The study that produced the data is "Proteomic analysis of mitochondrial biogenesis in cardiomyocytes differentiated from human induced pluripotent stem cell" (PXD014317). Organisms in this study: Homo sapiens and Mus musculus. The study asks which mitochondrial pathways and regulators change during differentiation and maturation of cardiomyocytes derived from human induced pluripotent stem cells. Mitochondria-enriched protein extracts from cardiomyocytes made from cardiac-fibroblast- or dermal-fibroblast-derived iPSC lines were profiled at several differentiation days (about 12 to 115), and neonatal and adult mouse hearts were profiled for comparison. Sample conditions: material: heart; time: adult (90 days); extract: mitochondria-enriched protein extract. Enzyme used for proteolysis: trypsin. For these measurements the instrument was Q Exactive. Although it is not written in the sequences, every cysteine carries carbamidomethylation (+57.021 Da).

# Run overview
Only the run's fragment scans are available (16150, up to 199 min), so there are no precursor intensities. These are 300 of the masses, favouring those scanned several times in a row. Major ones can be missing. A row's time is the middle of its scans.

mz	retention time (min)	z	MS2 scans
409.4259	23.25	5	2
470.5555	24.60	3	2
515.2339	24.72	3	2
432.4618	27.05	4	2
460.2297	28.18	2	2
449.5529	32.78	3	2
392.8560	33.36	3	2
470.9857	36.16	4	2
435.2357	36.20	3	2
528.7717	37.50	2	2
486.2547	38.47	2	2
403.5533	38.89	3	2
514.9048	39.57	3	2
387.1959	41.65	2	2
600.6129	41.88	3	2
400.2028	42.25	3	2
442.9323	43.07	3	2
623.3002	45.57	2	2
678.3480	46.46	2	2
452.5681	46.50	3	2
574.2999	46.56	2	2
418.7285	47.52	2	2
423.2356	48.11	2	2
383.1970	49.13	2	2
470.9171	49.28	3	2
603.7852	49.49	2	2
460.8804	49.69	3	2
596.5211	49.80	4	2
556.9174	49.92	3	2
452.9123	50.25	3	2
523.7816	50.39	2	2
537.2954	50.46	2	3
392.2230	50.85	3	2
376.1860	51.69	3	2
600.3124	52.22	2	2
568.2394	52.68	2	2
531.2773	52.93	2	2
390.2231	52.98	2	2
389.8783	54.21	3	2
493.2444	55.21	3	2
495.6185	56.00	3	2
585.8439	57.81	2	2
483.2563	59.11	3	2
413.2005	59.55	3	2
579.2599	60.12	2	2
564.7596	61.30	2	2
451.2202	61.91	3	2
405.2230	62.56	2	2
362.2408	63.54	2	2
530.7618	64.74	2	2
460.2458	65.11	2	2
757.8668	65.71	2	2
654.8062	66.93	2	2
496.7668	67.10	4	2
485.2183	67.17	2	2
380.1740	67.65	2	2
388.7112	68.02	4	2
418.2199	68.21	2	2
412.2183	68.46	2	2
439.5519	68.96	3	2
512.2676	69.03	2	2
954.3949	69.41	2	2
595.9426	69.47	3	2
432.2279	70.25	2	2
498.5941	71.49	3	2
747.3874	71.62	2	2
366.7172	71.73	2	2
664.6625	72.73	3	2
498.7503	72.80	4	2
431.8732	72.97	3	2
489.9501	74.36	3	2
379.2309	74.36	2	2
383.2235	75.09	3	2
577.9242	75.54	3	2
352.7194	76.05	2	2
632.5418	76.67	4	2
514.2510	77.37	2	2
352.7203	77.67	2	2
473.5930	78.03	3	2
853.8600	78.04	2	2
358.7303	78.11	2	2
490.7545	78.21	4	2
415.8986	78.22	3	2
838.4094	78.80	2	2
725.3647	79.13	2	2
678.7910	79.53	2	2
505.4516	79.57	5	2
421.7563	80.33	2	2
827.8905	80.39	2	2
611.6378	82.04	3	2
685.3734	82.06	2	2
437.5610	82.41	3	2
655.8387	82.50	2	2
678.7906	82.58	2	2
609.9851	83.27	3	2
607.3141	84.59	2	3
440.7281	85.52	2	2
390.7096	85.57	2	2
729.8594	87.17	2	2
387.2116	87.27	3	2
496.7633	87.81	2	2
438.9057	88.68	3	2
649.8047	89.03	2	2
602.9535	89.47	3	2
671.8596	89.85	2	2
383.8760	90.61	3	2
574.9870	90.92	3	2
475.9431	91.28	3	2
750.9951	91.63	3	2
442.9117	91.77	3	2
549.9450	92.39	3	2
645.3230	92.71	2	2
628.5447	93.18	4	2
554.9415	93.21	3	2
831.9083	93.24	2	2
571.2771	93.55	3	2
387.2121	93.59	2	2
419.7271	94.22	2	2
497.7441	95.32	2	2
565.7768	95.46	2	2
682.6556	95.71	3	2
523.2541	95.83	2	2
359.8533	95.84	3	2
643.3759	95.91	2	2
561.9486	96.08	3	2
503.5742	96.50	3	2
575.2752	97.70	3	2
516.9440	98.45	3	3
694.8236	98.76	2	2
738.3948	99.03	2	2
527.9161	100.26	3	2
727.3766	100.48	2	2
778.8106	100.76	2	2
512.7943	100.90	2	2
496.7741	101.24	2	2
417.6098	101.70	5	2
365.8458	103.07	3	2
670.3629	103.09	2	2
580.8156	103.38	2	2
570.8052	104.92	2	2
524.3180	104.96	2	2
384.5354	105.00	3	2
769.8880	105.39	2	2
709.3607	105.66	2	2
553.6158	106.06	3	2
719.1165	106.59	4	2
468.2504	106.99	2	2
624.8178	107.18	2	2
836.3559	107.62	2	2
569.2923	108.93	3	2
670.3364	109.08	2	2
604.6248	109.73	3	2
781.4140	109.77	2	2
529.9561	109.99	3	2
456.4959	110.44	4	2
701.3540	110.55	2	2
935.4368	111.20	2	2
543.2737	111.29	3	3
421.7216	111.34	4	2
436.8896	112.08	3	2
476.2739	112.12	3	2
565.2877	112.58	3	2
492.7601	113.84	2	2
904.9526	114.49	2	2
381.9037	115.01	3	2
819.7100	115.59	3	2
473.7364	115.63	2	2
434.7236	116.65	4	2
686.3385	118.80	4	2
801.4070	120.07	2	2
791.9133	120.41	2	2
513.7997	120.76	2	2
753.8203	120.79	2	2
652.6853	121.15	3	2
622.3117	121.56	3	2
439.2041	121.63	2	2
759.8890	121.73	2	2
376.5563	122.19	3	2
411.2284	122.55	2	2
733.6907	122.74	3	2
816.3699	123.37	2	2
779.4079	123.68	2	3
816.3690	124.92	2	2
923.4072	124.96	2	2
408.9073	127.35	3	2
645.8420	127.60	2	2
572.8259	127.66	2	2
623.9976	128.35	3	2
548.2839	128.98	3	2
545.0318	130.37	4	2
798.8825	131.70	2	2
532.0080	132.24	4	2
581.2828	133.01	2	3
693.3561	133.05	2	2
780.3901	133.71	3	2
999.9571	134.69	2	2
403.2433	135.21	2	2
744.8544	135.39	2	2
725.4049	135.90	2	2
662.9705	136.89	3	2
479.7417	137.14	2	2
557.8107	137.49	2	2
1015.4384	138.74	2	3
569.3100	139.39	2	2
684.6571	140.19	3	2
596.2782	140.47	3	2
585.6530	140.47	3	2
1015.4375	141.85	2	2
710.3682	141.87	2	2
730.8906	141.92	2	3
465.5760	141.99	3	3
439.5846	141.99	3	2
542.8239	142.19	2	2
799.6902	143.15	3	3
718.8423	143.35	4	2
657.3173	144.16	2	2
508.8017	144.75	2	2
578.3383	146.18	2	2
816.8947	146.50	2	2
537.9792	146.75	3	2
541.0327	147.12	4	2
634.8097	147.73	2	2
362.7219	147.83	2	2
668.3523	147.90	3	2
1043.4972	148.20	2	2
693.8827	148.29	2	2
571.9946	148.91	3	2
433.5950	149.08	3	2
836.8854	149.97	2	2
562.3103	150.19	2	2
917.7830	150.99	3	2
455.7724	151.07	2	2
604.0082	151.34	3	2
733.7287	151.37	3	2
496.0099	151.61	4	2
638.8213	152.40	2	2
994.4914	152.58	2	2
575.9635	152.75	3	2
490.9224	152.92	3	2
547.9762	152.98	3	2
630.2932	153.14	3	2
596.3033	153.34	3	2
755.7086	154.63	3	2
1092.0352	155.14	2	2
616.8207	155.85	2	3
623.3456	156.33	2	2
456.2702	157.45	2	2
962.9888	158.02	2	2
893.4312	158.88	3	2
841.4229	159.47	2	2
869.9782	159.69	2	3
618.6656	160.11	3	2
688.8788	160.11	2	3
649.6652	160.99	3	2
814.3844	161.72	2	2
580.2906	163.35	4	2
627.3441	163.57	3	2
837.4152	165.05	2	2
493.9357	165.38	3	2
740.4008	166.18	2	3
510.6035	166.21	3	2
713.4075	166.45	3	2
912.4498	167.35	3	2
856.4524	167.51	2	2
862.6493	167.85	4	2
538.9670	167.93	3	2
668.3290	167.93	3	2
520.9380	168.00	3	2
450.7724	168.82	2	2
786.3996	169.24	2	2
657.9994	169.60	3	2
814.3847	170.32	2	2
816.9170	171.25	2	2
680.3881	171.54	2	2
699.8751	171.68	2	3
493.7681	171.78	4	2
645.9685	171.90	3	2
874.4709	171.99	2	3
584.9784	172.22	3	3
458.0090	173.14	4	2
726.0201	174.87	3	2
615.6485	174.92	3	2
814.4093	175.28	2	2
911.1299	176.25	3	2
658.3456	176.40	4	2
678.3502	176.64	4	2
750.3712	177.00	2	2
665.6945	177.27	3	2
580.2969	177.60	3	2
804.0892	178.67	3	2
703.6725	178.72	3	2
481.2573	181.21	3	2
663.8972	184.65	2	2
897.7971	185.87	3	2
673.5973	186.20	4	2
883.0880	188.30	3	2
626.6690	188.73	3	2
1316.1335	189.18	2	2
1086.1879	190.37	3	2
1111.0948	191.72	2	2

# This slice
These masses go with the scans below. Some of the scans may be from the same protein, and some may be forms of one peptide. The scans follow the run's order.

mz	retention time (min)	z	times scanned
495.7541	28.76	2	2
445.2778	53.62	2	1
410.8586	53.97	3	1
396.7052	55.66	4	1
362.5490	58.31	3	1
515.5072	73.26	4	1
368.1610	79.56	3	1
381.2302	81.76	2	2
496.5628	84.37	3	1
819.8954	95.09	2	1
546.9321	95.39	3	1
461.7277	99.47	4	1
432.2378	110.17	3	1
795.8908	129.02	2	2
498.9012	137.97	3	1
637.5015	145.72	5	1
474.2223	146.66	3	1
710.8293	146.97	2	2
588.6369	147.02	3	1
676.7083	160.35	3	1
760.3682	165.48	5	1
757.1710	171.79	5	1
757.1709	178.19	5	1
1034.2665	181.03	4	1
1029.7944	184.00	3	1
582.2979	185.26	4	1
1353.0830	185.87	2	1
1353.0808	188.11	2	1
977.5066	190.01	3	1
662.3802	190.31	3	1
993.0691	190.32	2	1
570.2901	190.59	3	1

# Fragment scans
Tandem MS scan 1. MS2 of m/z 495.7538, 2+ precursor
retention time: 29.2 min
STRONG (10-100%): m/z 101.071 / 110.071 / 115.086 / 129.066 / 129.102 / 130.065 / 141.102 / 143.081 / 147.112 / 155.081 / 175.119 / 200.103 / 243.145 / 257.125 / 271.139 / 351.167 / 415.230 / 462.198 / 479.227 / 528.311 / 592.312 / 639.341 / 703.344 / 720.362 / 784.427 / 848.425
Leading candidate: AAGAQIQGM(ox)K
Estimated probability: 99%
Marked peaks: 147.112 [y1]; 351.167 [y3]; 479.227 [y4]; 592.312 [y5]; 720.362 [y6]; 848.425 [y8]; 143.081 [b2]; 200.103 [b3]; 271.139 [b4]; 129.102 [y1-H2O]; 415.230 [y4-CH4SO]; 462.198 [y4-NH3]; 528.311 [y5-CH4SO]; 703.344 [y6-NH3]; 784.427 [y8-CH4SO]; 115.086 [a2]; 243.145 [a4]; 129.066 [int(AG)]; 257.125 [int(GAQ)]; 101.071 [immonium Q]

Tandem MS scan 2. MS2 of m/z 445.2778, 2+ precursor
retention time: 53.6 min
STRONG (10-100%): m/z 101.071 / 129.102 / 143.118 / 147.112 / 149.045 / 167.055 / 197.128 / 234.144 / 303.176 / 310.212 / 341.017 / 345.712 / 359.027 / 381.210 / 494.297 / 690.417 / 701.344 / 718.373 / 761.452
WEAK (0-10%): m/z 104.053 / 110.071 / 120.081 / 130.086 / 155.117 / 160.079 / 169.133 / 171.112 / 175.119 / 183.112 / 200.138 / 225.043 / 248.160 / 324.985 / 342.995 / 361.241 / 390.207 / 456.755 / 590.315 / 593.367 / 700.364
Leading candidate: KAPVLFSK
Estimated probability: 99%
Marked peaks: 147.112 [y1]; 234.144 [y2]; 381.210 [y3]; 494.297 [y4]; 593.367 [y5]; 690.417 [y6]; 345.712 [y6(2+)]; 761.452 [y7]; 200.138 [b2]; 129.102 [y1-H2O]; 130.086 [y1-NH3]; 183.112 [b2-NH3]; 310.212 [int(PVL)]; 120.081 [immonium F]

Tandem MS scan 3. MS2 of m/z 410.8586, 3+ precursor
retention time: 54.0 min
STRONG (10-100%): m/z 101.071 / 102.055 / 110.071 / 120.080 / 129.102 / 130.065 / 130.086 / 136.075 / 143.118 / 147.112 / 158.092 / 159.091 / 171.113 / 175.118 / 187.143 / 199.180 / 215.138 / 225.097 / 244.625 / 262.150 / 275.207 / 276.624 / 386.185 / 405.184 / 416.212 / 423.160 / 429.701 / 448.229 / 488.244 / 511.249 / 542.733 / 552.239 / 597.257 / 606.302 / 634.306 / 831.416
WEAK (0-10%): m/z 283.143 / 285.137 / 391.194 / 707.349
Leading candidate: KEDSHWWSR
Estimated probability: 99%
Marked peaks: 175.118 [y1]; 262.150 [y2]; 448.229 [y3]; 634.306 [y4]; 386.185 [y5(2+)]; 429.701 [y6(2+)]; 597.257 [b5]; 158.092 [y1-NH3]; 542.733 [y8-H2O(2+)]; 405.184 [precursor-NH3(3+)]; 102.055 [immonium E]; 110.071 [immonium H]; 159.091 [immonium W]

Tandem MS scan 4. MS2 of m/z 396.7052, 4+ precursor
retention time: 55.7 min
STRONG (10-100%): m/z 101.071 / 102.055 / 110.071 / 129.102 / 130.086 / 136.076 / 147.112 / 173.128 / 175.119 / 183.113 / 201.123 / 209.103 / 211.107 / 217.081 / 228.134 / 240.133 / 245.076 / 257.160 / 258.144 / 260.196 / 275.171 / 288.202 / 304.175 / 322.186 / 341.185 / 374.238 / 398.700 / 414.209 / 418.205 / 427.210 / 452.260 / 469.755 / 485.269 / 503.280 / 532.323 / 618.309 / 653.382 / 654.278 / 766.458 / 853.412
Leading candidate: AKGHSLSDGLDEVQK
Estimated probability: 99%
Marked peaks: 147.112 [y1]; 275.171 [y2]; 374.238 [y3]; 503.280 [y4]; 618.309 [y5]; 257.160 [b3]; 341.185 [b7(2+)]; 398.700 [b8(2+)]; 853.412 [b9]; 427.210 [b9(2+)]; 129.102 [y1-H2O]; 130.086 [y1-NH3]; 258.144 [y2-NH3]; 485.269 [y4-H2O]; 183.113 [b2-NH3]; 240.133 [b3-NH3]; 418.205 [b9-H2O(2+)]; 173.128 [int(SL-CO)]; 201.123 [int(SL)]; 217.081 [int(DE-CO)]; 228.134 [int(VQ)]; 245.076 [int(DE)]; 101.071 [immonium Q]; 102.055 [immonium E]; 110.071 [immonium H]

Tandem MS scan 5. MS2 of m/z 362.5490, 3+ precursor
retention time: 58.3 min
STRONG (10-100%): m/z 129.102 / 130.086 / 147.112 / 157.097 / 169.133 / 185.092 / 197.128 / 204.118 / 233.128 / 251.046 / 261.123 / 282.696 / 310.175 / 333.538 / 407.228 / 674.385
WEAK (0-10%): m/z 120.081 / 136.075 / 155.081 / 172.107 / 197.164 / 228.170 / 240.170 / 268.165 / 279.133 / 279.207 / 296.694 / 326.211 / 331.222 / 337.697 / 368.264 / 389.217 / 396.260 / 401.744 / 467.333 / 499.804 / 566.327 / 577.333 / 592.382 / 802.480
Leading candidate: SPVKPGIPYK
Estimated probability: 99%
Marked peaks: 147.112 [y1]; 310.175 [y2]; 407.228 [y3]; 204.118 [y3(2+)]; 577.333 [y5]; 674.385 [y6]; 337.697 [y6(2+)]; 802.480 [y7]; 401.744 [y7(2+)]; 268.165 [y7(3+)]; 499.804 [y9(2+)]; 333.538 [y9(3+)]; 185.092 [b2]; 566.327 [b6]; 129.102 [y1-H2O]; 130.086 [y1-NH3]; 389.217 [y3-H2O]; 157.097 [a2]; 155.081 [int(PG)]; 169.133 [int(PV-CO)]; 197.128 [int(PV)]; 228.170 [int(VK)]; 233.128 [int(PY-CO)]; 261.123 [int(PY)]; 396.260 [int(KPGI)]; 592.382 [int(PVKPGI)]; 136.075 [immonium Y]

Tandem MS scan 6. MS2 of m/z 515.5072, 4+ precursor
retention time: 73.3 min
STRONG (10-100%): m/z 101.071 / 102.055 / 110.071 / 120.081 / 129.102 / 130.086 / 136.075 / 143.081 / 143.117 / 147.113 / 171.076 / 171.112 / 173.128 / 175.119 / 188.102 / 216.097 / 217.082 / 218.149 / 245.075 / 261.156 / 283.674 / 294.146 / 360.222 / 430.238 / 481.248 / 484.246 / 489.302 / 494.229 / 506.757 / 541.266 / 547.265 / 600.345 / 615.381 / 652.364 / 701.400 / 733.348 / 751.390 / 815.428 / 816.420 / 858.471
Leading candidate: AKGHSLSDGLDEVQKAEM(ox)K
Estimated probability: 90%
Marked peaks: 147.113 [y1]; 294.146 [y2]; 494.229 [y4]; 547.265 [y9(2+)]; 733.348 [y13(2+)]; 481.248 [b5]; 541.266 [b11(2+)]; 129.102 [y1-H2O]; 130.086 [y1-NH3]; 120.081 [b3-H2O(2+)]; 101.071 [immonium Q]; 102.055 [immonium E]; 110.071 [immonium H]

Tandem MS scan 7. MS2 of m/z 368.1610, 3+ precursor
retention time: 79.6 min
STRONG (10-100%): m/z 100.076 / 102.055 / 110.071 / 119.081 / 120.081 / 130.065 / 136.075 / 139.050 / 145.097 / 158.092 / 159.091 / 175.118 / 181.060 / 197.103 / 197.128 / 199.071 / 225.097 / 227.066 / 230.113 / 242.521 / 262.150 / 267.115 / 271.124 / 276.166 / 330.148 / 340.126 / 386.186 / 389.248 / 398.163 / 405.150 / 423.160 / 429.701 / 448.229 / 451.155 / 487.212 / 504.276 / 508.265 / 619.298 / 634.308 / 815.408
Compared with scan 3, the neutral mass is about 128.09 Da lighter. Shared peaks include that scan's y1, y2, y3, y4, y5(2+) and y6(2+).
Leading candidate: EDSHWWSR
Estimated probability: 99%
Marked peaks: 175.118 [y1]; 262.150 [y2]; 448.229 [y3]; 634.308 [y4]; 386.186 [y5(2+)]; 429.701 [y6(2+)]; 487.212 [y7(2+)]; 158.092 [y1-NH3]; 227.066 [b2-H2O]; 451.155 [b4-H2O]; 102.055 [a1]; 197.103 [int(SH-CO)]; 225.097 [int(SH)]; 340.126 [int(DSH)]; 110.071 [immonium H]; 159.091 [immonium W]

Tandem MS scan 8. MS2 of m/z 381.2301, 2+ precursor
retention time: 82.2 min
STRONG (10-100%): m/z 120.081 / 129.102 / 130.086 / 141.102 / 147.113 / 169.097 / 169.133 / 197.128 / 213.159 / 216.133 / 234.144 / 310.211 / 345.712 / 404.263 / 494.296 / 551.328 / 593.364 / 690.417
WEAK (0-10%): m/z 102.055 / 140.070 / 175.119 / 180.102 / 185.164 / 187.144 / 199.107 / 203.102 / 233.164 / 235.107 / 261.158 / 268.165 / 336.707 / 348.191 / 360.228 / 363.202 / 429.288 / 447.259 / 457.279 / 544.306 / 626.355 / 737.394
Compared with scan 2, the neutral mass is about 128.10 Da lighter. Recurring here: that scan's y1, y2, y4, y5, y6 and y6(2+).
Leading candidate: APVLFSK
Estimated probability: 99%
Marked peaks: 147.113 [y1]; 234.144 [y2]; 494.296 [y4]; 593.364 [y5]; 690.417 [y6]; 345.712 [y6(2+)]; 169.097 [b2]; 268.165 [b3]; 129.102 [y1-H2O]; 130.086 [y1-NH3]; 216.133 [y2-H2O]; 363.202 [y3-H2O]; 336.707 [y6-H2O(2+)]; 141.102 [a2]; 169.133 [int(PV-CO)]; 185.164 [int(VL-CO)]; 197.128 [int(PV)]; 213.159 [int(VL)]; 233.164 [int(LF-CO)]; 235.107 [int(FS)]; 261.158 [int(LF)]; 310.211 [int(PVL)]; 348.191 [int(LFS)]; 360.228 [int(VLF)]; 447.259 [int(VLFS)]; 457.279 [int(PVLF)]; 120.081 [immonium F]

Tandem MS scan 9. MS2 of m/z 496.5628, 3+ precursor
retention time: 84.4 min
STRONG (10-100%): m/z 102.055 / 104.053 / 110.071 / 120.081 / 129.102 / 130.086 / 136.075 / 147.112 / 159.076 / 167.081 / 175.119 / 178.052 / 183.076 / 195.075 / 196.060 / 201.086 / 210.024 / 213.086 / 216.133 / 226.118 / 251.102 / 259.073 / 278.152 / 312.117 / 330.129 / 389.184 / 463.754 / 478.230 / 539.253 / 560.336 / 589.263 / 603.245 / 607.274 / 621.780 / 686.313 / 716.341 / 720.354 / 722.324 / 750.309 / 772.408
Leading candidate: EM(ox)SKEFIEAEMK
Estimated probability: 90%
Marked peaks: 147.112 [y1]; 278.152 [y2]; 478.230 [y4]; 607.274 [y5]; 720.354 [y6]; 129.102 [y1-H2O]; 130.086 [y1-NH3]; 389.184 [y3-H2O]; 589.263 [y5-H2O]; 213.086 [b2-CH4SO]; 259.073 [b2-H2O]; 603.245 [b5-H2O]; 750.309 [b6-H2O]; 102.055 [a1]; 183.076 [int(EA-H2O)]; 201.086 [int(EA)]; 216.133 [int(SK)]; 312.117 [int(EAE-H2O)]; 330.129 [int(EAE)]; 104.053 [immonium M]; 120.081 [immonium F]

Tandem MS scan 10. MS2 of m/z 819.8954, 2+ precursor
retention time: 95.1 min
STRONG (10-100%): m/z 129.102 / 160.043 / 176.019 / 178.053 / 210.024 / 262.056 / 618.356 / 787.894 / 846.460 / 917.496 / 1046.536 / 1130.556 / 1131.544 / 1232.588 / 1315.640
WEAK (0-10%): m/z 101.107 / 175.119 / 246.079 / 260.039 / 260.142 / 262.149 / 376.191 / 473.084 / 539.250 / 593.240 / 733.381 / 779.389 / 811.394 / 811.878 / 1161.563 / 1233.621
Leading candidate: KMM(ox)ADEALDSGLVSR
Estimated probability: 90%
Not ruled out: KM(ox)MADEALDSGLVSR (10%)
These differ only in where the modification sits.
Marked peaks for the first candidate: 175.119 [y1]; 262.149 [y2]; 618.356 [y6]; 733.381 [y7]; 846.460 [y8]; 917.496 [y9]; 1046.536 [y10]; 1161.563 [y11]; 1232.588 [y12]; 260.142 [b2]; 593.240 [b5]; 1315.640 [y13-CH4SO]; 101.107 [a1]; 787.894 [precursor-CH4SO(2+)]; 811.394 [precursor-NH3(2+)]

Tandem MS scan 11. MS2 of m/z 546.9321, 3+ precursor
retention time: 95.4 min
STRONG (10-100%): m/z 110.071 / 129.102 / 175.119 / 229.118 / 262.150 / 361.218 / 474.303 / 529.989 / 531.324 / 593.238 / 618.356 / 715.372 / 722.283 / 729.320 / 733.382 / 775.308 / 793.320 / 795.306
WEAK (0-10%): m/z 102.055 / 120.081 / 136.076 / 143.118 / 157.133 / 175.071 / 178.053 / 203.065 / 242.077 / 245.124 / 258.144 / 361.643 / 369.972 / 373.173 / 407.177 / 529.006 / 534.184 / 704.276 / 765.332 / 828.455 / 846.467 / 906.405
The same neutral mass as scan 10, in a different charge state and at about the same time. Recurring here: scan 10's b5, y1, y2, y6, y7 and y8.
Leading candidate: KMM(ox)ADEALDSGLVSR
Estimated probability: 55%
Not ruled out: KM(ox)MADEALDSGLVSR (40%)
These differ only in where the modification sits.
Marked peaks for the first candidate: 175.119 [y1]; 262.150 [y2]; 361.218 [y3]; 474.303 [y4]; 531.324 [y5]; 618.356 [y6]; 733.382 [y7]; 846.467 [y8]; 407.177 [b3]; 593.238 [b5]; 722.283 [b6]; 361.643 [b6(2+)]; 793.320 [b7]; 906.405 [b8]; 245.124 [y2-NH3]; 715.372 [y7-H2O]; 828.455 [y8-H2O]; 704.276 [b6-H2O]; 729.320 [b7-CH4SO]; 775.308 [b7-H2O]; 175.071 [int(DS-CO)]; 203.065 [int(DS)]; 229.118 [int(LD)]; 258.144 [int(SGL)]; 373.173 [int(LDSG)]; 102.055 [immonium E]

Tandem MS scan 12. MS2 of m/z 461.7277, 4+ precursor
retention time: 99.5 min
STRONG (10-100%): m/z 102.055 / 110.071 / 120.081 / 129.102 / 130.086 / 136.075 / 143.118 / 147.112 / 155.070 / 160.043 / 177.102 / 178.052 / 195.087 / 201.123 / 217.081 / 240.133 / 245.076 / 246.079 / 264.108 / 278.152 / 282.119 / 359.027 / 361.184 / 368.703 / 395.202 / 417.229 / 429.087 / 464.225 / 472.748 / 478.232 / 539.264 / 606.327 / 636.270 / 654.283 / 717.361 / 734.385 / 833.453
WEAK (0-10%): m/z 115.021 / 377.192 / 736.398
Leading candidate: GHSLSDGLDEVQKAEMK
Estimated probability: 99%
Marked peaks: 147.112 [y1]; 278.152 [y2]; 478.232 [y4]; 606.327 [y5]; 734.385 [y6]; 833.453 [y7]; 417.229 [y7(2+)]; 539.264 [y9(2+)]; 195.087 [b2]; 282.119 [b3]; 395.202 [b4]; 654.283 [b7]; 129.102 [y1-H2O]; 130.086 [y1-NH3]; 717.361 [y6-NH3]; 472.748 [y8-H2O(2+)]; 264.108 [b3-H2O]; 377.192 [b4-H2O]; 464.225 [b5-H2O]; 636.270 [b7-H2O]; 201.123 [int(SL)]; 217.081 [int(DE-CO)]; 245.076 [int(DE)]; 102.055 [immonium E]; 110.071 [immonium H]

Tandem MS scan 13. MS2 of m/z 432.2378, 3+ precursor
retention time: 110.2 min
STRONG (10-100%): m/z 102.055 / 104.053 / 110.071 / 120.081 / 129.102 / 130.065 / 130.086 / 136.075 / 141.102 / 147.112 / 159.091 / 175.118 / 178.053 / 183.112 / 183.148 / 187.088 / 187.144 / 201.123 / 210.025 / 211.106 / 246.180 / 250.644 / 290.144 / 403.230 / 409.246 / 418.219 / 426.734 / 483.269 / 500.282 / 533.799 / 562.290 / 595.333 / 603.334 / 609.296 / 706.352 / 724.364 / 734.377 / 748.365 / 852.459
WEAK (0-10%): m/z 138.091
Leading candidate: EVTIKEWYVK
Estimated probability: 99%
Marked peaks: 147.112 [y1]; 246.180 [y2]; 409.246 [y3]; 724.364 [y5]; 852.459 [y6]; 426.734 [y6(2+)]; 533.799 [y8(2+)]; 129.102 [y1-H2O]; 130.086 [y1-NH3]; 706.352 [y5-H2O]; 418.219 [y6-NH3(2+)]; 211.106 [b2-H2O]; 102.055 [a1]; 201.123 [a2]; 136.075 [immonium Y]; 159.091 [immonium W]

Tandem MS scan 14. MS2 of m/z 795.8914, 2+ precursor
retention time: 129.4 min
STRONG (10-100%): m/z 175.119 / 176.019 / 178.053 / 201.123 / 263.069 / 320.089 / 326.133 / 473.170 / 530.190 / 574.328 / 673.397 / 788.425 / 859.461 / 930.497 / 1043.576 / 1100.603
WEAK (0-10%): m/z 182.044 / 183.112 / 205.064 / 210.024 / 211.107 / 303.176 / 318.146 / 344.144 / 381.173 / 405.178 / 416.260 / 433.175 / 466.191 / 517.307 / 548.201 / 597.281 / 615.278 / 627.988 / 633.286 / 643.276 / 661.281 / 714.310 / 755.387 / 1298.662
Leading candidate: EVDM(ox)GLAADVGTLQR
Estimated probability: 99%
Marked peaks: 175.119 [y1]; 303.176 [y2]; 416.260 [y3]; 517.307 [y4]; 574.328 [y5]; 673.397 [y6]; 788.425 [y7]; 859.461 [y8]; 930.497 [y9]; 1043.576 [y10]; 1100.603 [y11]; 344.144 [b3]; 548.201 [b5]; 661.281 [b6]; 1298.662 [y13-CH4SO]; 211.107 [b2-H2O]; 326.133 [b3-H2O]; 473.170 [b4-H2O]; 530.190 [b5-H2O]; 643.276 [b6-H2O]; 714.310 [b7-H2O]; 201.123 [a2]; 633.286 [a6]; 205.064 [int(M(ox)G)]; 263.069 [int(DM(ox))]; 318.146 [int(M(ox)GL)]; 320.089 [int(DM(ox)G)]; 433.175 [int(DM(ox)GL)]

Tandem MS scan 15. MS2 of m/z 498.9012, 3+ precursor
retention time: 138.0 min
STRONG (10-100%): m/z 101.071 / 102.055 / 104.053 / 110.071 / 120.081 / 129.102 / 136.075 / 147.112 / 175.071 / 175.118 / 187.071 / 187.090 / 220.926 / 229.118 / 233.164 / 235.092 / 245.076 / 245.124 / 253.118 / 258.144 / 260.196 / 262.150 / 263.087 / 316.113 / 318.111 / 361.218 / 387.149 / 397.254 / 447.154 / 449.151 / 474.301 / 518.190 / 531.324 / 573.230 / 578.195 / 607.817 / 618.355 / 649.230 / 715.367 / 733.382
Against scan 10, this peptide measures about 144.09 Da lighter. Shared peaks include scan 10's y1, y2, y6 and y7. Moved by the same mass: scan 10's b5 to 449.151 (b4 here).
Leading candidate: MMADEALDSGLVSR
Estimated probability: 99%
Marked peaks: 175.118 [y1]; 262.150 [y2]; 361.218 [y3]; 474.301 [y4]; 531.324 [y5]; 618.355 [y6]; 733.382 [y7]; 263.087 [b2]; 449.151 [b4]; 578.195 [b5]; 649.230 [b6]; 245.124 [y2-NH3]; 715.367 [y7-H2O]; 245.076 [b2-H2O]; 316.113 [b3-H2O]; 235.092 [a2]; 187.071 [int(AD)]; 229.118 [int(LD)]; 258.144 [int(SGL)]; 318.111 [int(MAD)]; 387.149 [int(ADEA)]; 447.154 [int(MADE)]; 102.055 [immonium E]; 104.053 [immonium M]

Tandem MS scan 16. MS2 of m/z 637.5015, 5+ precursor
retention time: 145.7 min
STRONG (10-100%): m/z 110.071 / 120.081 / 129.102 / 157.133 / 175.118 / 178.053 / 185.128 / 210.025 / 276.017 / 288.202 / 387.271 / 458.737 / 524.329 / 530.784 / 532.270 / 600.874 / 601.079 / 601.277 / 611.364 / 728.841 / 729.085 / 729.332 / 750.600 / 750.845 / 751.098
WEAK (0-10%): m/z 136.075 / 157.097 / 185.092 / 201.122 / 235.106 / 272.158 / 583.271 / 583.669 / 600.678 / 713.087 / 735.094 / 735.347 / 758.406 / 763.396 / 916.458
Leading candidate: AISPDKDNFHFEVKDDFDFGTM(ox)SHVIR
Estimated probability: 90%
Marked peaks: 175.118 [y1]; 288.202 [y2]; 387.271 [y3]; 524.329 [y4]; 611.364 [y5]; 916.458 [y8]; 458.737 [y8(2+)]; 532.270 [y9(2+)]; 583.271 [y24(5+)]; 600.678 [y25(5+)]; 185.128 [b2]; 272.158 [b3]; 157.133 [a2]; 157.097 [int(SP-CO)]; 185.092 [int(SP)]; 201.122 [int(IS)]; 110.071 [immonium H]; 120.081 [immonium F]; 600.874 [y25(5+) M+1]; 601.079 [y25(5+) M+2]; 601.277 [y25(5+) M+3]

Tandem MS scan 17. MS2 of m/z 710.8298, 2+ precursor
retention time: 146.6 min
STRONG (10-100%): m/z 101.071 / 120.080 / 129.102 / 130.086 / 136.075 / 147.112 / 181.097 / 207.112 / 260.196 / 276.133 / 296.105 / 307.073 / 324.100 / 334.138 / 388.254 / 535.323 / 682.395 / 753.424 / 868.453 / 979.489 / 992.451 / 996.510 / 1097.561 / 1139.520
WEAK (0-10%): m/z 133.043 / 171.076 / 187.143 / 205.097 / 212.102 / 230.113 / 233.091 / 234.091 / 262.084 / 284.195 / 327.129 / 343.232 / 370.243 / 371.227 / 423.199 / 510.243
Leading candidate: YCTQDAFFQIK
Estimated probability: 99%
Marked peaks: 147.112 [y1]; 260.196 [y2]; 388.254 [y3]; 535.323 [y4]; 682.395 [y5]; 753.424 [y6]; 868.453 [y7]; 996.510 [y8]; 1097.561 [y9]; 324.100 [b2]; 129.102 [y1-H2O]; 130.086 [y1-NH3]; 370.243 [y3-H2O]; 371.227 [y3-NH3]; 979.489 [y8-NH3]; 296.105 [a2]; 212.102 [int(TQ-H2O)]; 230.113 [int(TQ)]; 234.091 [int(CT-CO)]; 262.084 [int(CT)]; 276.133 [int(FQ)]; 334.138 [int(DAF)]; 423.199 [int(FFQ)]; 101.071 [immonium Q]; 120.080 [immonium F]; 133.043 [immonium C(cam)]; 136.075 [immonium Y]

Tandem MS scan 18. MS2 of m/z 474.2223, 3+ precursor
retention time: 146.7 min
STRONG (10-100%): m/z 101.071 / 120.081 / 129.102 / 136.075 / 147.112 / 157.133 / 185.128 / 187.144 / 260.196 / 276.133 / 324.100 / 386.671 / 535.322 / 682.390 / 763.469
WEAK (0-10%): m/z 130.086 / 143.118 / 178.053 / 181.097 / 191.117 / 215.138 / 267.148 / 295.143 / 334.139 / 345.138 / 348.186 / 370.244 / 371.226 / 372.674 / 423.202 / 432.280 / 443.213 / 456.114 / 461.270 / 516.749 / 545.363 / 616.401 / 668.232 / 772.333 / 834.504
The same neutral mass as scan 17, at another charge and at about the same time. The peaks in common include scan 17's b2, y1, y2, y4 and y5.
Leading candidate: YCTQDAFFQIK
Estimated probability: 99%
Marked peaks: 147.112 [y1]; 260.196 [y2]; 535.322 [y4]; 682.390 [y5]; 324.100 [b2]; 668.232 [b5]; 129.102 [y1-H2O]; 130.086 [y1-NH3]; 370.244 [y3-H2O]; 371.226 [y3-NH3]; 267.148 [int(FF-CO)]; 276.133 [int(FQ)]; 295.143 [int(FF)]; 334.139 [int(DAF)]; 345.138 [int(TQD)]; 423.202 [int(FFQ)]; 101.071 [immonium Q]; 120.081 [immonium F]; 136.075 [immonium Y]
Probably co-isolated: IAFAITAIK (2+), giving 185.128 [b2]; 432.280 [y4]; 545.363 [y5]; 616.401 [y6]; 763.469 [y7]; 834.504 [y8]

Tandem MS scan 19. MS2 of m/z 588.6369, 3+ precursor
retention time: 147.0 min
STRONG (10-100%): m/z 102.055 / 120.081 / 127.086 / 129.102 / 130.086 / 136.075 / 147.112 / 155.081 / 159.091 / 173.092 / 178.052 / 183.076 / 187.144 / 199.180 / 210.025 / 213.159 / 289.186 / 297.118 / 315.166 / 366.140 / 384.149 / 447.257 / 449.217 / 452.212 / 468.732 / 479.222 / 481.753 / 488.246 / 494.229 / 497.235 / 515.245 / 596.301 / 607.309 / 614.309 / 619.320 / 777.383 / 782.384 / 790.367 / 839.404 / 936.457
Leading candidate: EANSIVITPGYGLCAAK
Estimated probability: 99%
Marked peaks: 147.112 [y1]; 289.186 [y3]; 449.217 [y4]; 619.320 [y6]; 782.384 [y7]; 839.404 [y8]; 936.457 [y9]; 468.732 [y9(2+)]; 515.245 [b5]; 614.309 [b6]; 129.102 [y1-H2O]; 130.086 [y1-NH3]; 183.076 [b2-H2O]; 297.118 [b3-H2O]; 384.149 [b4-H2O]; 497.235 [b5-H2O]; 596.301 [b6-H2O]; 102.055 [a1]; 173.092 [a2]; 127.086 [int(PG-CO)]; 155.081 [int(PG)]; 213.159 [int(IV)]; 315.166 [int(NSI)]; 488.246 [int(PGYGL)]; 136.075 [immonium Y]

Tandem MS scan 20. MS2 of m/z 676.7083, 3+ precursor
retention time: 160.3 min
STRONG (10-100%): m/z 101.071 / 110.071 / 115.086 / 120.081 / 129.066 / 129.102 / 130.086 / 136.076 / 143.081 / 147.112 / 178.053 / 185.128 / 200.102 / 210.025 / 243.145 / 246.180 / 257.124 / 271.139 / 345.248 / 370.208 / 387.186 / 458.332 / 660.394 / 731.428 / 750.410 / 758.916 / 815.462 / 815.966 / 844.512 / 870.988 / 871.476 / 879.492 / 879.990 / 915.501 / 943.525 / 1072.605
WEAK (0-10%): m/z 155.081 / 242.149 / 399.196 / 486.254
Relative to scan 1, the neutral mass is about 1037.61 Da heavier. Recurring here: that scan's b2, b3, b4 and y1.
Leading candidate: AAGAQIQGMKEVLASDLVVK
Estimated probability: 99%
Marked peaks: 147.112 [y1]; 246.180 [y2]; 345.248 [y3]; 458.332 [y4]; 660.394 [y6]; 731.428 [y7]; 844.512 [y8]; 758.916 [y14(2+)]; 815.462 [y15(2+)]; 879.492 [y16(2+)]; 943.525 [y18(2+)]; 143.081 [b2]; 200.102 [b3]; 271.139 [b4]; 399.196 [b5]; 129.102 [y1-H2O]; 130.086 [y1-NH3]; 750.410 [y14-NH3(2+)]; 115.086 [a2]; 243.145 [a4]; 129.066 [int(AG)]; 185.128 [int(LA)]; 242.149 [int(QI)]; 257.124 [int(GAQ)]; 370.208 [int(QIQ)]; 387.186 [int(LASD)]; 101.071 [immonium Q]; 815.966 [y15(2+) M+1]; 879.990 [y16(2+) M+1]

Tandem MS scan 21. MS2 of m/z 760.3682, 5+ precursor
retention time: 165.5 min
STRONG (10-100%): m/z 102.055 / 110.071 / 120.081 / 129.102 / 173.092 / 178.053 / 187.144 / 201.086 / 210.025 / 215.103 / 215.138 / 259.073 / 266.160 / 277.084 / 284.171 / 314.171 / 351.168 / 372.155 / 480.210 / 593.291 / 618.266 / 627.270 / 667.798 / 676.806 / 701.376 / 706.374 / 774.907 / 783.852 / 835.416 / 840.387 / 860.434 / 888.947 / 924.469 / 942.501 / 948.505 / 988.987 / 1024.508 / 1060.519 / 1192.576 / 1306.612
Leading candidate: EM(ox)IESM(ox)KEGSVVVDLAAEAGGNFETTKPGELYVHK
Estimated probability: 90%
Marked peaks: 284.171 [y2]; 942.501 [y8]; 701.376 [y12(2+)]; 774.907 [y13(2+)]; 860.434 [y15(2+)]; 888.947 [y16(2+)]; 924.469 [y17(2+)]; 988.987 [y18(2+)]; 1024.508 [y19(2+)]; 277.084 [b2]; 627.270 [b11(2+)]; 676.806 [b12(2+)]; 783.852 [b14(2+)]; 840.387 [b15(2+)]; 129.102 [y1-H2O]; 266.160 [y2-H2O]; 259.073 [b2-H2O]; 372.155 [b3-H2O]; 618.266 [b11-H2O(2+)]; 667.798 [b12-H2O(2+)]; 102.055 [a1]; 173.092 [int(AE-CO)]; 201.086 [int(AE)]; 215.103 [int(VD)]; 314.171 [int(VVD)]; 110.071 [immonium H]; 120.081 [immonium F]

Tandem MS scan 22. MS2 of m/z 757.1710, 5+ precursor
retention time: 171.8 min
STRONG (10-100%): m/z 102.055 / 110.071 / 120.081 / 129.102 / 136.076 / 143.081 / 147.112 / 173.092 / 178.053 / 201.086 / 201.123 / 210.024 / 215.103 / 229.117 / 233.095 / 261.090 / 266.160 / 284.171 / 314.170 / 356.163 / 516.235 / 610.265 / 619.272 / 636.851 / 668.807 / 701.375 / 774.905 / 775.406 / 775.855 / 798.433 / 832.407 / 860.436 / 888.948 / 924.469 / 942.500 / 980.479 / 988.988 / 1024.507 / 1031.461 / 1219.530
Relative to scan 21, this peptide measures about 15.99 Da lighter. The peaks in common include that scan's y8, y12(2+), y13(2+), y15(2+), y16(2+), y17(2+), y18(2+) and y19(2+). Moved by the same mass, divided by the ion's charge: scan 21's b11(2+) to 619.272, b12(2+) to 668.807, b14(2+) to 775.855, b15(2+) to 832.407.
Leading candidate: EMIESM(ox)KEGSVVVDLAAEAGGNFETTKPGELYVHK
Estimated probability: 90%
Marked peaks: 147.112 [y1]; 284.171 [y2]; 942.500 [y8]; 636.851 [y11(2+)]; 701.375 [y12(2+)]; 774.905 [y13(2+)]; 860.436 [y15(2+)]; 888.948 [y16(2+)]; 924.469 [y17(2+)]; 988.988 [y18(2+)]; 1024.507 [y19(2+)]; 261.090 [b2]; 619.272 [b11(2+)]; 668.807 [b12(2+)]; 775.855 [b14(2+)]; 832.407 [b15(2+)]; 129.102 [y1-H2O]; 266.160 [y2-H2O]; 980.479 [y18-NH3(2+)]; 356.163 [b3-H2O]; 1219.530 [b11-H2O]; 610.265 [b11-H2O(2+)]; 102.055 [a1]; 233.095 [a2]; 143.081 [int(AA)]; 173.092 [int(AE-CO)]; 201.086 [int(AE)]; 201.123 [int(DL-CO)]; 215.103 [int(VD)]; 229.117 [int(DL)]; 314.170 [int(VVD)]; 110.071 [immonium H]; 120.081 [immonium F]; 136.076 [immonium Y]; 775.406 [y13(2+) M+1]

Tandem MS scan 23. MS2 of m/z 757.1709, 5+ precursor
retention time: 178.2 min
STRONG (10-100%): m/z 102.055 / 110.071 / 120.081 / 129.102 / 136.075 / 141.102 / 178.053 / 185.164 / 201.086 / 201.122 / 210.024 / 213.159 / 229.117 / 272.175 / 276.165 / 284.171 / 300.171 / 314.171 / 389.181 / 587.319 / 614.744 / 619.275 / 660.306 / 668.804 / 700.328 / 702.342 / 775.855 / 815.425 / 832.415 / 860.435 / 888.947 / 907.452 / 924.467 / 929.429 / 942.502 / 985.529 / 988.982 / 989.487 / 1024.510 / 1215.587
Same precursor as scan 22, but 6 min later. Shared peaks include that scan's b14(2+), y2, y8, y15(2+), y16(2+), y17(2+), y18(2+) and y19(2+).
Leading candidate: EMIESM(ox)KEGSVVVDLAAEAGGNFETTKPGELYVHK
Estimated probability: 65%
Not ruled out: EM(ox)IESMKEGSVVVDLAAEAGGNFETTKPGELYVHK (25%)
These differ only in where the modification sits.
Marked peaks for the first candidate: 284.171 [y2]; 942.502 [y8]; 860.435 [y15(2+)]; 888.947 [y16(2+)]; 924.467 [y17(2+)]; 988.982 [y18(2+)]; 1024.510 [y19(2+)]; 619.275 [b11(2+)]; 668.804 [b12(2+)]; 775.855 [b14(2+)]; 129.102 [y1-H2O]; 102.055 [a1]; 201.086 [int(AE)]; 201.122 [int(DL-CO)]; 229.117 [int(DL)]; 314.171 [int(VVD)]; 110.071 [immonium H]; 120.081 [immonium F]; 136.075 [immonium Y]; 989.487 [y18(2+) M+1]
Probably co-isolated: LWDDGIIDPVDTR (2+), giving 276.165 [y2]; 300.171 [b2]; 700.328 [b6]; 702.342 [y6]; 815.425 [y7]; 985.529 [y9]; 1215.587 [y11]

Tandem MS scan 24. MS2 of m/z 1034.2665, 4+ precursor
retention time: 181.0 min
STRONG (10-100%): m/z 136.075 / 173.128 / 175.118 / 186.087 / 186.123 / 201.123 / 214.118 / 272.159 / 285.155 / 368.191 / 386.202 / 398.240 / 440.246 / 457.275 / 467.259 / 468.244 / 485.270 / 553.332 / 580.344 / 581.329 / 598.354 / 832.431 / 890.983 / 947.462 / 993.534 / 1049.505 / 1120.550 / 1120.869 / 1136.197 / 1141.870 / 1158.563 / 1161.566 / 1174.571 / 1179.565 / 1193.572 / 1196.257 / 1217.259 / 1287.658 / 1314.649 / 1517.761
Leading candidate: SLANVILGGYGTTSTAGGKPM(ox)EISGTHTEINLDNAVEMIR
Estimated probability: 50%
Not ruled out: SLANVILGGYGTTSTAGGKPM(ox)EISGTHTEINLDNAIDMIR (40%)
The evidence is split between these peptides.
Marked peaks for the first candidate: 175.118 [y1]; 832.431 [y7]; 947.462 [y8]; 1174.571 [y10]; 1287.658 [y11]; 1517.761 [y13]; 1193.572 [y21(2+)]; 1314.649 [y24(2+)]; 1049.505 [y30(3+)]; 1141.870 [y33(3+)]; 1179.565 [y34(3+)]; 1217.259 [y35(3+)]; 201.123 [b2]; 272.159 [b3]; 386.202 [b4]; 485.270 [b5]; 598.354 [b6]; 1161.566 [b24(2+)]; 1196.257 [b36(3+)]; 368.191 [b4-H2O]; 467.259 [b5-H2O]; 468.244 [b5-NH3]; 580.344 [b6-H2O]; 581.329 [b6-NH3]; 173.128 [a2]; 457.275 [a5]; 186.087 [int(AN)]; 186.123 [int(GK)]; 214.118 [int(NV)]; 285.155 [int(ANV)]; 398.240 [int(LANV)]; 136.075 [immonium Y]

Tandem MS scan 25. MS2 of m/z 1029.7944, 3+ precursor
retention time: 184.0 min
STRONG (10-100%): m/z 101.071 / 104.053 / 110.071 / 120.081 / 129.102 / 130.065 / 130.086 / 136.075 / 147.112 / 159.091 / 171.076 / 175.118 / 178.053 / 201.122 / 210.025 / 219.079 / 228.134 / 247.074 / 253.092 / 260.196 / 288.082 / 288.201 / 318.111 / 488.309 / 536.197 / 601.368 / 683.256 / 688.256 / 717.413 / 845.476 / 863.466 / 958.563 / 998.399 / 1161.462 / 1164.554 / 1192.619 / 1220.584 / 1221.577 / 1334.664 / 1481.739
Leading candidate: DHSVDESLDYMATWNMSM(ox)LQTQDIIK
Estimated probability: 85%
Marked peaks: 147.112 [y1]; 260.196 [y2]; 488.309 [y4]; 717.413 [y6]; 845.476 [y7]; 958.563 [y8]; 1192.619 [y10]; 253.092 [b2]; 683.256 [b6]; 998.399 [b9]; 1161.462 [b10]; 129.102 [y1-H2O]; 130.086 [y1-NH3]; 201.122 [int(SL)]; 219.079 [int(MS)]; 101.071 [immonium Q]; 104.053 [immonium M]; 110.071 [immonium H]; 136.075 [immonium Y]; 159.091 [immonium W]

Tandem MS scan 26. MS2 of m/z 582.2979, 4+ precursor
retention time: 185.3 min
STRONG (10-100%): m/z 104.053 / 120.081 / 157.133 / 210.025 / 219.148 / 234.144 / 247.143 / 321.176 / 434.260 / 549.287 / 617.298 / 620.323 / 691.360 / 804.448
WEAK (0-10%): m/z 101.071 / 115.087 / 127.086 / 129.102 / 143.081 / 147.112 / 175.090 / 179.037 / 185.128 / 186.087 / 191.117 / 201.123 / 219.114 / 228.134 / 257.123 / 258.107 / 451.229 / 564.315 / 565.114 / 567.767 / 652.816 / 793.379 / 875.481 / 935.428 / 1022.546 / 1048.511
Leading candidate: VFQDKDAMLNAAFALAADISSK
Estimated probability: 99%
Marked peaks: 147.112 [y1]; 234.144 [y2]; 321.176 [y3]; 434.260 [y4]; 549.287 [y5]; 620.323 [y6]; 691.360 [y7]; 804.448 [y8]; 875.481 [y9]; 1022.546 [y10]; 247.143 [b2]; 935.428 [b8]; 1048.511 [b9]; 617.298 [b11(2+)]; 652.816 [b12(2+)]; 129.102 [y1-H2O]; 219.148 [a2]; 115.087 [int(AA-CO)]; 143.081 [int(AA)]; 157.133 [int(AL-CO)]; 185.128 [int(AL)]; 186.087 [int(NA)]; 191.117 [int(AF-CO)]; 201.123 [int(IS)]; 219.114 [int(AF)]; 228.134 [int(LN)]; 257.123 [int(NAA)]; 258.107 [int(AAD)]; 101.071 [immonium Q]; 104.053 [immonium M]; 120.081 [immonium F]

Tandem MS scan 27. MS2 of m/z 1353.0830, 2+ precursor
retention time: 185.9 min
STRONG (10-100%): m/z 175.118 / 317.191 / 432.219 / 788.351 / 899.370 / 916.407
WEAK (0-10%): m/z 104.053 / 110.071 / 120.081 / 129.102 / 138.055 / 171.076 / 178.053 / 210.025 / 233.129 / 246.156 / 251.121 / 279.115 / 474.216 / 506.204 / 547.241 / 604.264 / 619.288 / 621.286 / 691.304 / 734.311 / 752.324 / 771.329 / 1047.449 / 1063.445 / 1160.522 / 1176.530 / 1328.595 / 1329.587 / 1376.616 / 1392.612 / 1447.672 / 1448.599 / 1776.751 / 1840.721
Leading candidate: MFTSGIDLMDM(ox)ASELMQPSGDDAAR
Estimated probability: 60%
Not ruled out: MFTSGIDLM(ox)DMASELMQPSGDDAAR (35%); MFTSGIDLMDMASELM(ox)QPSGDDAAR (5%)
These differ only in where the modification sits.
Marked peaks for the first candidate: 175.118 [y1]; 246.156 [y2]; 317.191 [y3]; 432.219 [y4]; 547.241 [y5]; 604.264 [y6]; 691.304 [y7]; 788.351 [y8]; 916.407 [y9]; 1047.449 [y10]; 1160.522 [y11]; 1376.616 [y13]; 1447.672 [y14]; 1840.721 [y17]; 279.115 [b2]; 752.324 [b7]; 771.329 [y8-NH3]; 899.370 [y9-NH3]; 1776.751 [y17-CH4SO]; 506.204 [b5-H2O]; 619.288 [b6-H2O]; 734.311 [b7-H2O]; 251.121 [a2]; 104.053 [immonium M]; 120.081 [immonium F]

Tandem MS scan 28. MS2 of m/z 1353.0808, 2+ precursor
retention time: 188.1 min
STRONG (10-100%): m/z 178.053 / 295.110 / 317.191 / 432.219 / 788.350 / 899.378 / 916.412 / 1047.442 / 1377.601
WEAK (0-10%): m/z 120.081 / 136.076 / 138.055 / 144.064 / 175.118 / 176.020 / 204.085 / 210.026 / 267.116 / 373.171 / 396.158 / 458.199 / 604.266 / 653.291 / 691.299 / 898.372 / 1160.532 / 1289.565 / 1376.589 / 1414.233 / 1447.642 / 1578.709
Leading candidate: M(ox)FTSGIDLMDMASELMQPSGDDAAR
Estimated probability: 99%
Marked peaks: 175.118 [y1]; 317.191 [y3]; 432.219 [y4]; 604.266 [y6]; 691.299 [y7]; 788.350 [y8]; 916.412 [y9]; 1047.442 [y10]; 1160.532 [y11]; 1289.565 [y12]; 1447.642 [y14]; 295.110 [b2]; 396.158 [b3]; 653.291 [b6]; 899.378 [y9-NH3]; 267.116 [a2]; 373.171 [int(SGID)]; 120.081 [immonium F]

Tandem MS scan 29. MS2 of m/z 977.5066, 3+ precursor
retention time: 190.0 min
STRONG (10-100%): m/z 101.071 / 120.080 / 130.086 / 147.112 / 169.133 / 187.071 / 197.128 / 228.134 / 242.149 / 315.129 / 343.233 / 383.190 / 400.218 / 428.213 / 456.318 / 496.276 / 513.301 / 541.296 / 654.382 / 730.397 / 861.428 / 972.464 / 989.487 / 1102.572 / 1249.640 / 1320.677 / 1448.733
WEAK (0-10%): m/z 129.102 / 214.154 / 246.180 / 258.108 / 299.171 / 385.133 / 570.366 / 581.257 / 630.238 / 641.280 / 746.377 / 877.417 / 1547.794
Leading candidate: GEQILLSDNAASLAVQAFLQMCNLPVK
Estimated probability: 99%
Marked peaks: 147.112 [y1]; 246.180 [y2]; 343.233 [y3]; 456.318 [y4]; 861.428 [y7]; 989.487 [y8]; 1102.572 [y9]; 1249.640 [y10]; 1320.677 [y11]; 1448.733 [y12]; 1547.794 [y13]; 187.071 [b2]; 315.129 [b3]; 428.213 [b4]; 541.296 [b5]; 654.382 [b6]; 129.102 [y1-H2O]; 130.086 [y1-NH3]; 972.464 [y8-NH3]; 400.218 [a4]; 513.301 [a5]; 169.133 [int(PV-CO)]; 197.128 [int(PV)]; 214.154 [int(QI-CO)]; 228.134 [int(VQ)]; 242.149 [int(QI)]; 258.108 [int(EQ)]; 299.171 [int(AVQ)]; 101.071 [immonium Q]; 120.080 [immonium F]

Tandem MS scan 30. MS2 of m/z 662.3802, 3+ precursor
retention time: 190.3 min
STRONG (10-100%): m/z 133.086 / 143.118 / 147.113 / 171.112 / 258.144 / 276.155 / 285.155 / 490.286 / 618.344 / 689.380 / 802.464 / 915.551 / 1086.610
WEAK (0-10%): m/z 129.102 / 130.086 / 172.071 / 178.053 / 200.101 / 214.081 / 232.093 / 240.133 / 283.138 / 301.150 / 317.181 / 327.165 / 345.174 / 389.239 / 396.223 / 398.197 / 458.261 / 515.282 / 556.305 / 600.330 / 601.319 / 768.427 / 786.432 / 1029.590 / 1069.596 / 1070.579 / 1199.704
Leading candidate: AVSSGILSALGNLLAQTIEK
Estimated probability: 99%
Marked peaks: 147.113 [y1]; 276.155 [y2]; 389.239 [y3]; 490.286 [y4]; 618.344 [y5]; 689.380 [y6]; 802.464 [y7]; 915.551 [y8]; 1029.590 [y9]; 1086.610 [y10]; 1199.704 [y11]; 171.112 [b2]; 258.144 [b3]; 345.174 [b4]; 515.282 [b6]; 786.432 [b9]; 1070.579 [b12]; 129.102 [y1-H2O]; 130.086 [y1-NH3]; 600.330 [y5-H2O]; 601.319 [y5-NH3]; 1069.596 [y10-NH3]; 240.133 [b3-H2O]; 327.165 [b4-H2O]; 768.427 [b9-H2O]; 143.118 [a2]; 317.181 [a4]; 172.071 [int(GN)]; 200.101 [int(AQ)]; 214.081 [int(SSG-H2O)]; 232.093 [int(SSG)]; 283.138 [int(AQT-H2O)]; 285.155 [int(LGN)]; 301.150 [int(AQT)]

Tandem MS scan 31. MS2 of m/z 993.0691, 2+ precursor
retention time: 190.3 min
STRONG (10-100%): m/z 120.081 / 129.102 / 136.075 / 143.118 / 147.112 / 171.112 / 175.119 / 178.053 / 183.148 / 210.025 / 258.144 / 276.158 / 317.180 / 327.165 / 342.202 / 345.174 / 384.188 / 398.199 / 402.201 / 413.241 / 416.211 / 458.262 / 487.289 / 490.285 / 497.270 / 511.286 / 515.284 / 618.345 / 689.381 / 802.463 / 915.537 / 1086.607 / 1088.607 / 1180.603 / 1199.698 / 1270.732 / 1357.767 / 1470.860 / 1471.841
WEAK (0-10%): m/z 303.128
The same neutral mass as scan 30, in a different charge state and at about the same time. The peaks in common include that scan's y1, y2, y4, y5, y6, y7, y10 and y11.
Leading candidate: AVSSGILSALGNLLAQTIEK
Estimated probability: 99%
Marked peaks: 147.112 [y1]; 276.158 [y2]; 490.285 [y4]; 618.345 [y5]; 689.381 [y6]; 802.463 [y7]; 1086.607 [y10]; 1199.698 [y11]; 1270.732 [y12]; 1357.767 [y13]; 1470.860 [y14]; 171.112 [b2]; 258.144 [b3]; 345.174 [b4]; 402.201 [b5]; 515.284 [b6]; 129.102 [y1-H2O]; 327.165 [b4-H2O]; 384.188 [b5-H2O]; 497.270 [b6-H2O]; 143.118 [a2]; 317.180 [a4]; 487.289 [a6]

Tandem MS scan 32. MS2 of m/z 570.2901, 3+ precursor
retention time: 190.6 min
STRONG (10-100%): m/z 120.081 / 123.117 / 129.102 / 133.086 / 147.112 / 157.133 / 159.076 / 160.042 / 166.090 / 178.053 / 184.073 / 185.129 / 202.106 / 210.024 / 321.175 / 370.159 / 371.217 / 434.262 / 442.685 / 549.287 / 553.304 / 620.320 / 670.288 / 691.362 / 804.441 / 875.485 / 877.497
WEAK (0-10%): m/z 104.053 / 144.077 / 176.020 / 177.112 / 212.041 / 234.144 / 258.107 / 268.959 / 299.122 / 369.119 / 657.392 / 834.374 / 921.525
Against scan 26, the neutral mass is about 617.31 Da lighter. Recurring here: scan 26's y2, y3, y4, y5, y6, y7, y8 and y9.
Leading candidate: DAMLNAAFALAADISSK
Estimated probability: 99%
Marked peaks: 147.112 [y1]; 234.144 [y2]; 321.175 [y3]; 434.262 [y4]; 549.287 [y5]; 620.320 [y6]; 691.362 [y7]; 804.441 [y8]; 875.485 [y9]; 834.374 [b8]; 129.102 [y1-H2O]; 670.288 [b7-NH3]; 159.076 [a2]; 258.107 [int(AAD)]; 104.053 [immonium M]; 120.081 [immonium F]

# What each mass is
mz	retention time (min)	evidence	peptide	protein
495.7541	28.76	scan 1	AAGAQIQGM(ox)K	Nnt
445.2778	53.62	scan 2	KAPVLFSK	Nnt
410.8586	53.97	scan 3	KEDSHWWSR	Afg3l2
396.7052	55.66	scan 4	AKGHSLSDGLDEVQK	Mtx2
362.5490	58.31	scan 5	SPVKPGIPYK	Nnt
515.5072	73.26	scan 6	AKGHSLSDGLDEVQKAEM(ox)K	Mtx2
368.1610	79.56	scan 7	EDSHWWSR	Afg3l2
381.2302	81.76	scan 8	APVLFSK	Nnt
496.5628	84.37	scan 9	EM(ox)SKEFIEAEMK	Nnt
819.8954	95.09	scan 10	KMM(ox)ADEALDSGLVSR (site uncertain)	Ech1
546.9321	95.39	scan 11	KMM(ox)ADEALDSGLVSR (site uncertain)	Ech1
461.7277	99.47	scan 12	GHSLSDGLDEVQKAEMK	Mtx2
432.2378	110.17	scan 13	EVTIKEWYVK	Dbt
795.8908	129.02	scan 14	EVDM(ox)GLAADVGTLQR	Ech1
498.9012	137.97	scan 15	MMADEALDSGLVSR	Ech1
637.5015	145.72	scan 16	AISPDKDNFHFEVKDDFDFGTM(ox)SHVIR	Nnt
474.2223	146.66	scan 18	YCTQDAFFQIK	Ech1
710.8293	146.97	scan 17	YCTQDAFFQIK	Ech1
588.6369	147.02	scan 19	EANSIVITPGYGLCAAK	Nnt
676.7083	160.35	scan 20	AAGAQIQGMKEVLASDLVVK	Nnt
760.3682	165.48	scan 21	EM(ox)IESM(ox)KEGSVVVDLAAEAGGNFETTKPGELYVHK	Nnt
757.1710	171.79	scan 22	EMIESM(ox)KEGSVVVDLAAEAGGNFETTKPGELYVHK	Nnt
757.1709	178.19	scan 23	EMIESM(ox)KEGSVVVDLAAEAGGNFETTKPGELYVHK (site uncertain)	Nnt
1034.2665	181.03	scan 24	SLANVILGGYGTTSTAGGKPM(ox)EISGTHTEINLDNAVEMIR (only a guess)	Nnt, if the peptide is right
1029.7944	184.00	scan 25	DHSVDESLDYMATWNMSM(ox)LQTQDIIK	Ech1
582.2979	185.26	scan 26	VFQDKDAMLNAAFALAADISSK	Ech1
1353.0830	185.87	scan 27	MFTSGIDLMDM(ox)ASELMQPSGDDAAR (site uncertain)	Ech1
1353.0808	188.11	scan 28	M(ox)FTSGIDLMDMASELMQPSGDDAAR	Ech1
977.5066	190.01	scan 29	GEQILLSDNAASLAVQAFLQMCNLPVK	Mtx2
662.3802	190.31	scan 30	AVSSGILSALGNLLAQTIEK	Pxmp2
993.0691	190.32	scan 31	AVSSGILSALGNLLAQTIEK	Pxmp2
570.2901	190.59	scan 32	DAMLNAAFALAADISSK	Ech1

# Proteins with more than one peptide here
- Scans 1, 2, 5, 8, 9, 16, 19, 20, 21, 22 and 23: 9 peptides of NAD(P) transhydrogenase, mitochondrial (Nnt, Q61941). These scans cover residues 46-55, 108-127, 291-302, 324-366, 398-424 and 923-939 of its 1086 residues. Scan 24 may belong here too.
- Scans 3 and 7: 2 peptides of Mitochondrial inner membrane m-AAA protease component AFG3L2 (Afg3l2, Q8JZQ2). These scans cover residues 121-129 of its 802 residues.
- Scans 4, 6, 12 and 29: 4 peptides of Metaxin-2 (Mtx2, O88441). These scans cover residues 30-56 and 94-112 of its 263 residues.
- Scans 10, 11, 14, 15, 17, 18, 25, 26, 27, 28 and 32: 8 peptides of Delta(3,5)-Delta(2,4)-dienoyl-CoA isomerase, mitochondrial (Ech1, O35459). These scans cover residues 112-136, 185-210, 230-266 and 283-308 of its 327 residues.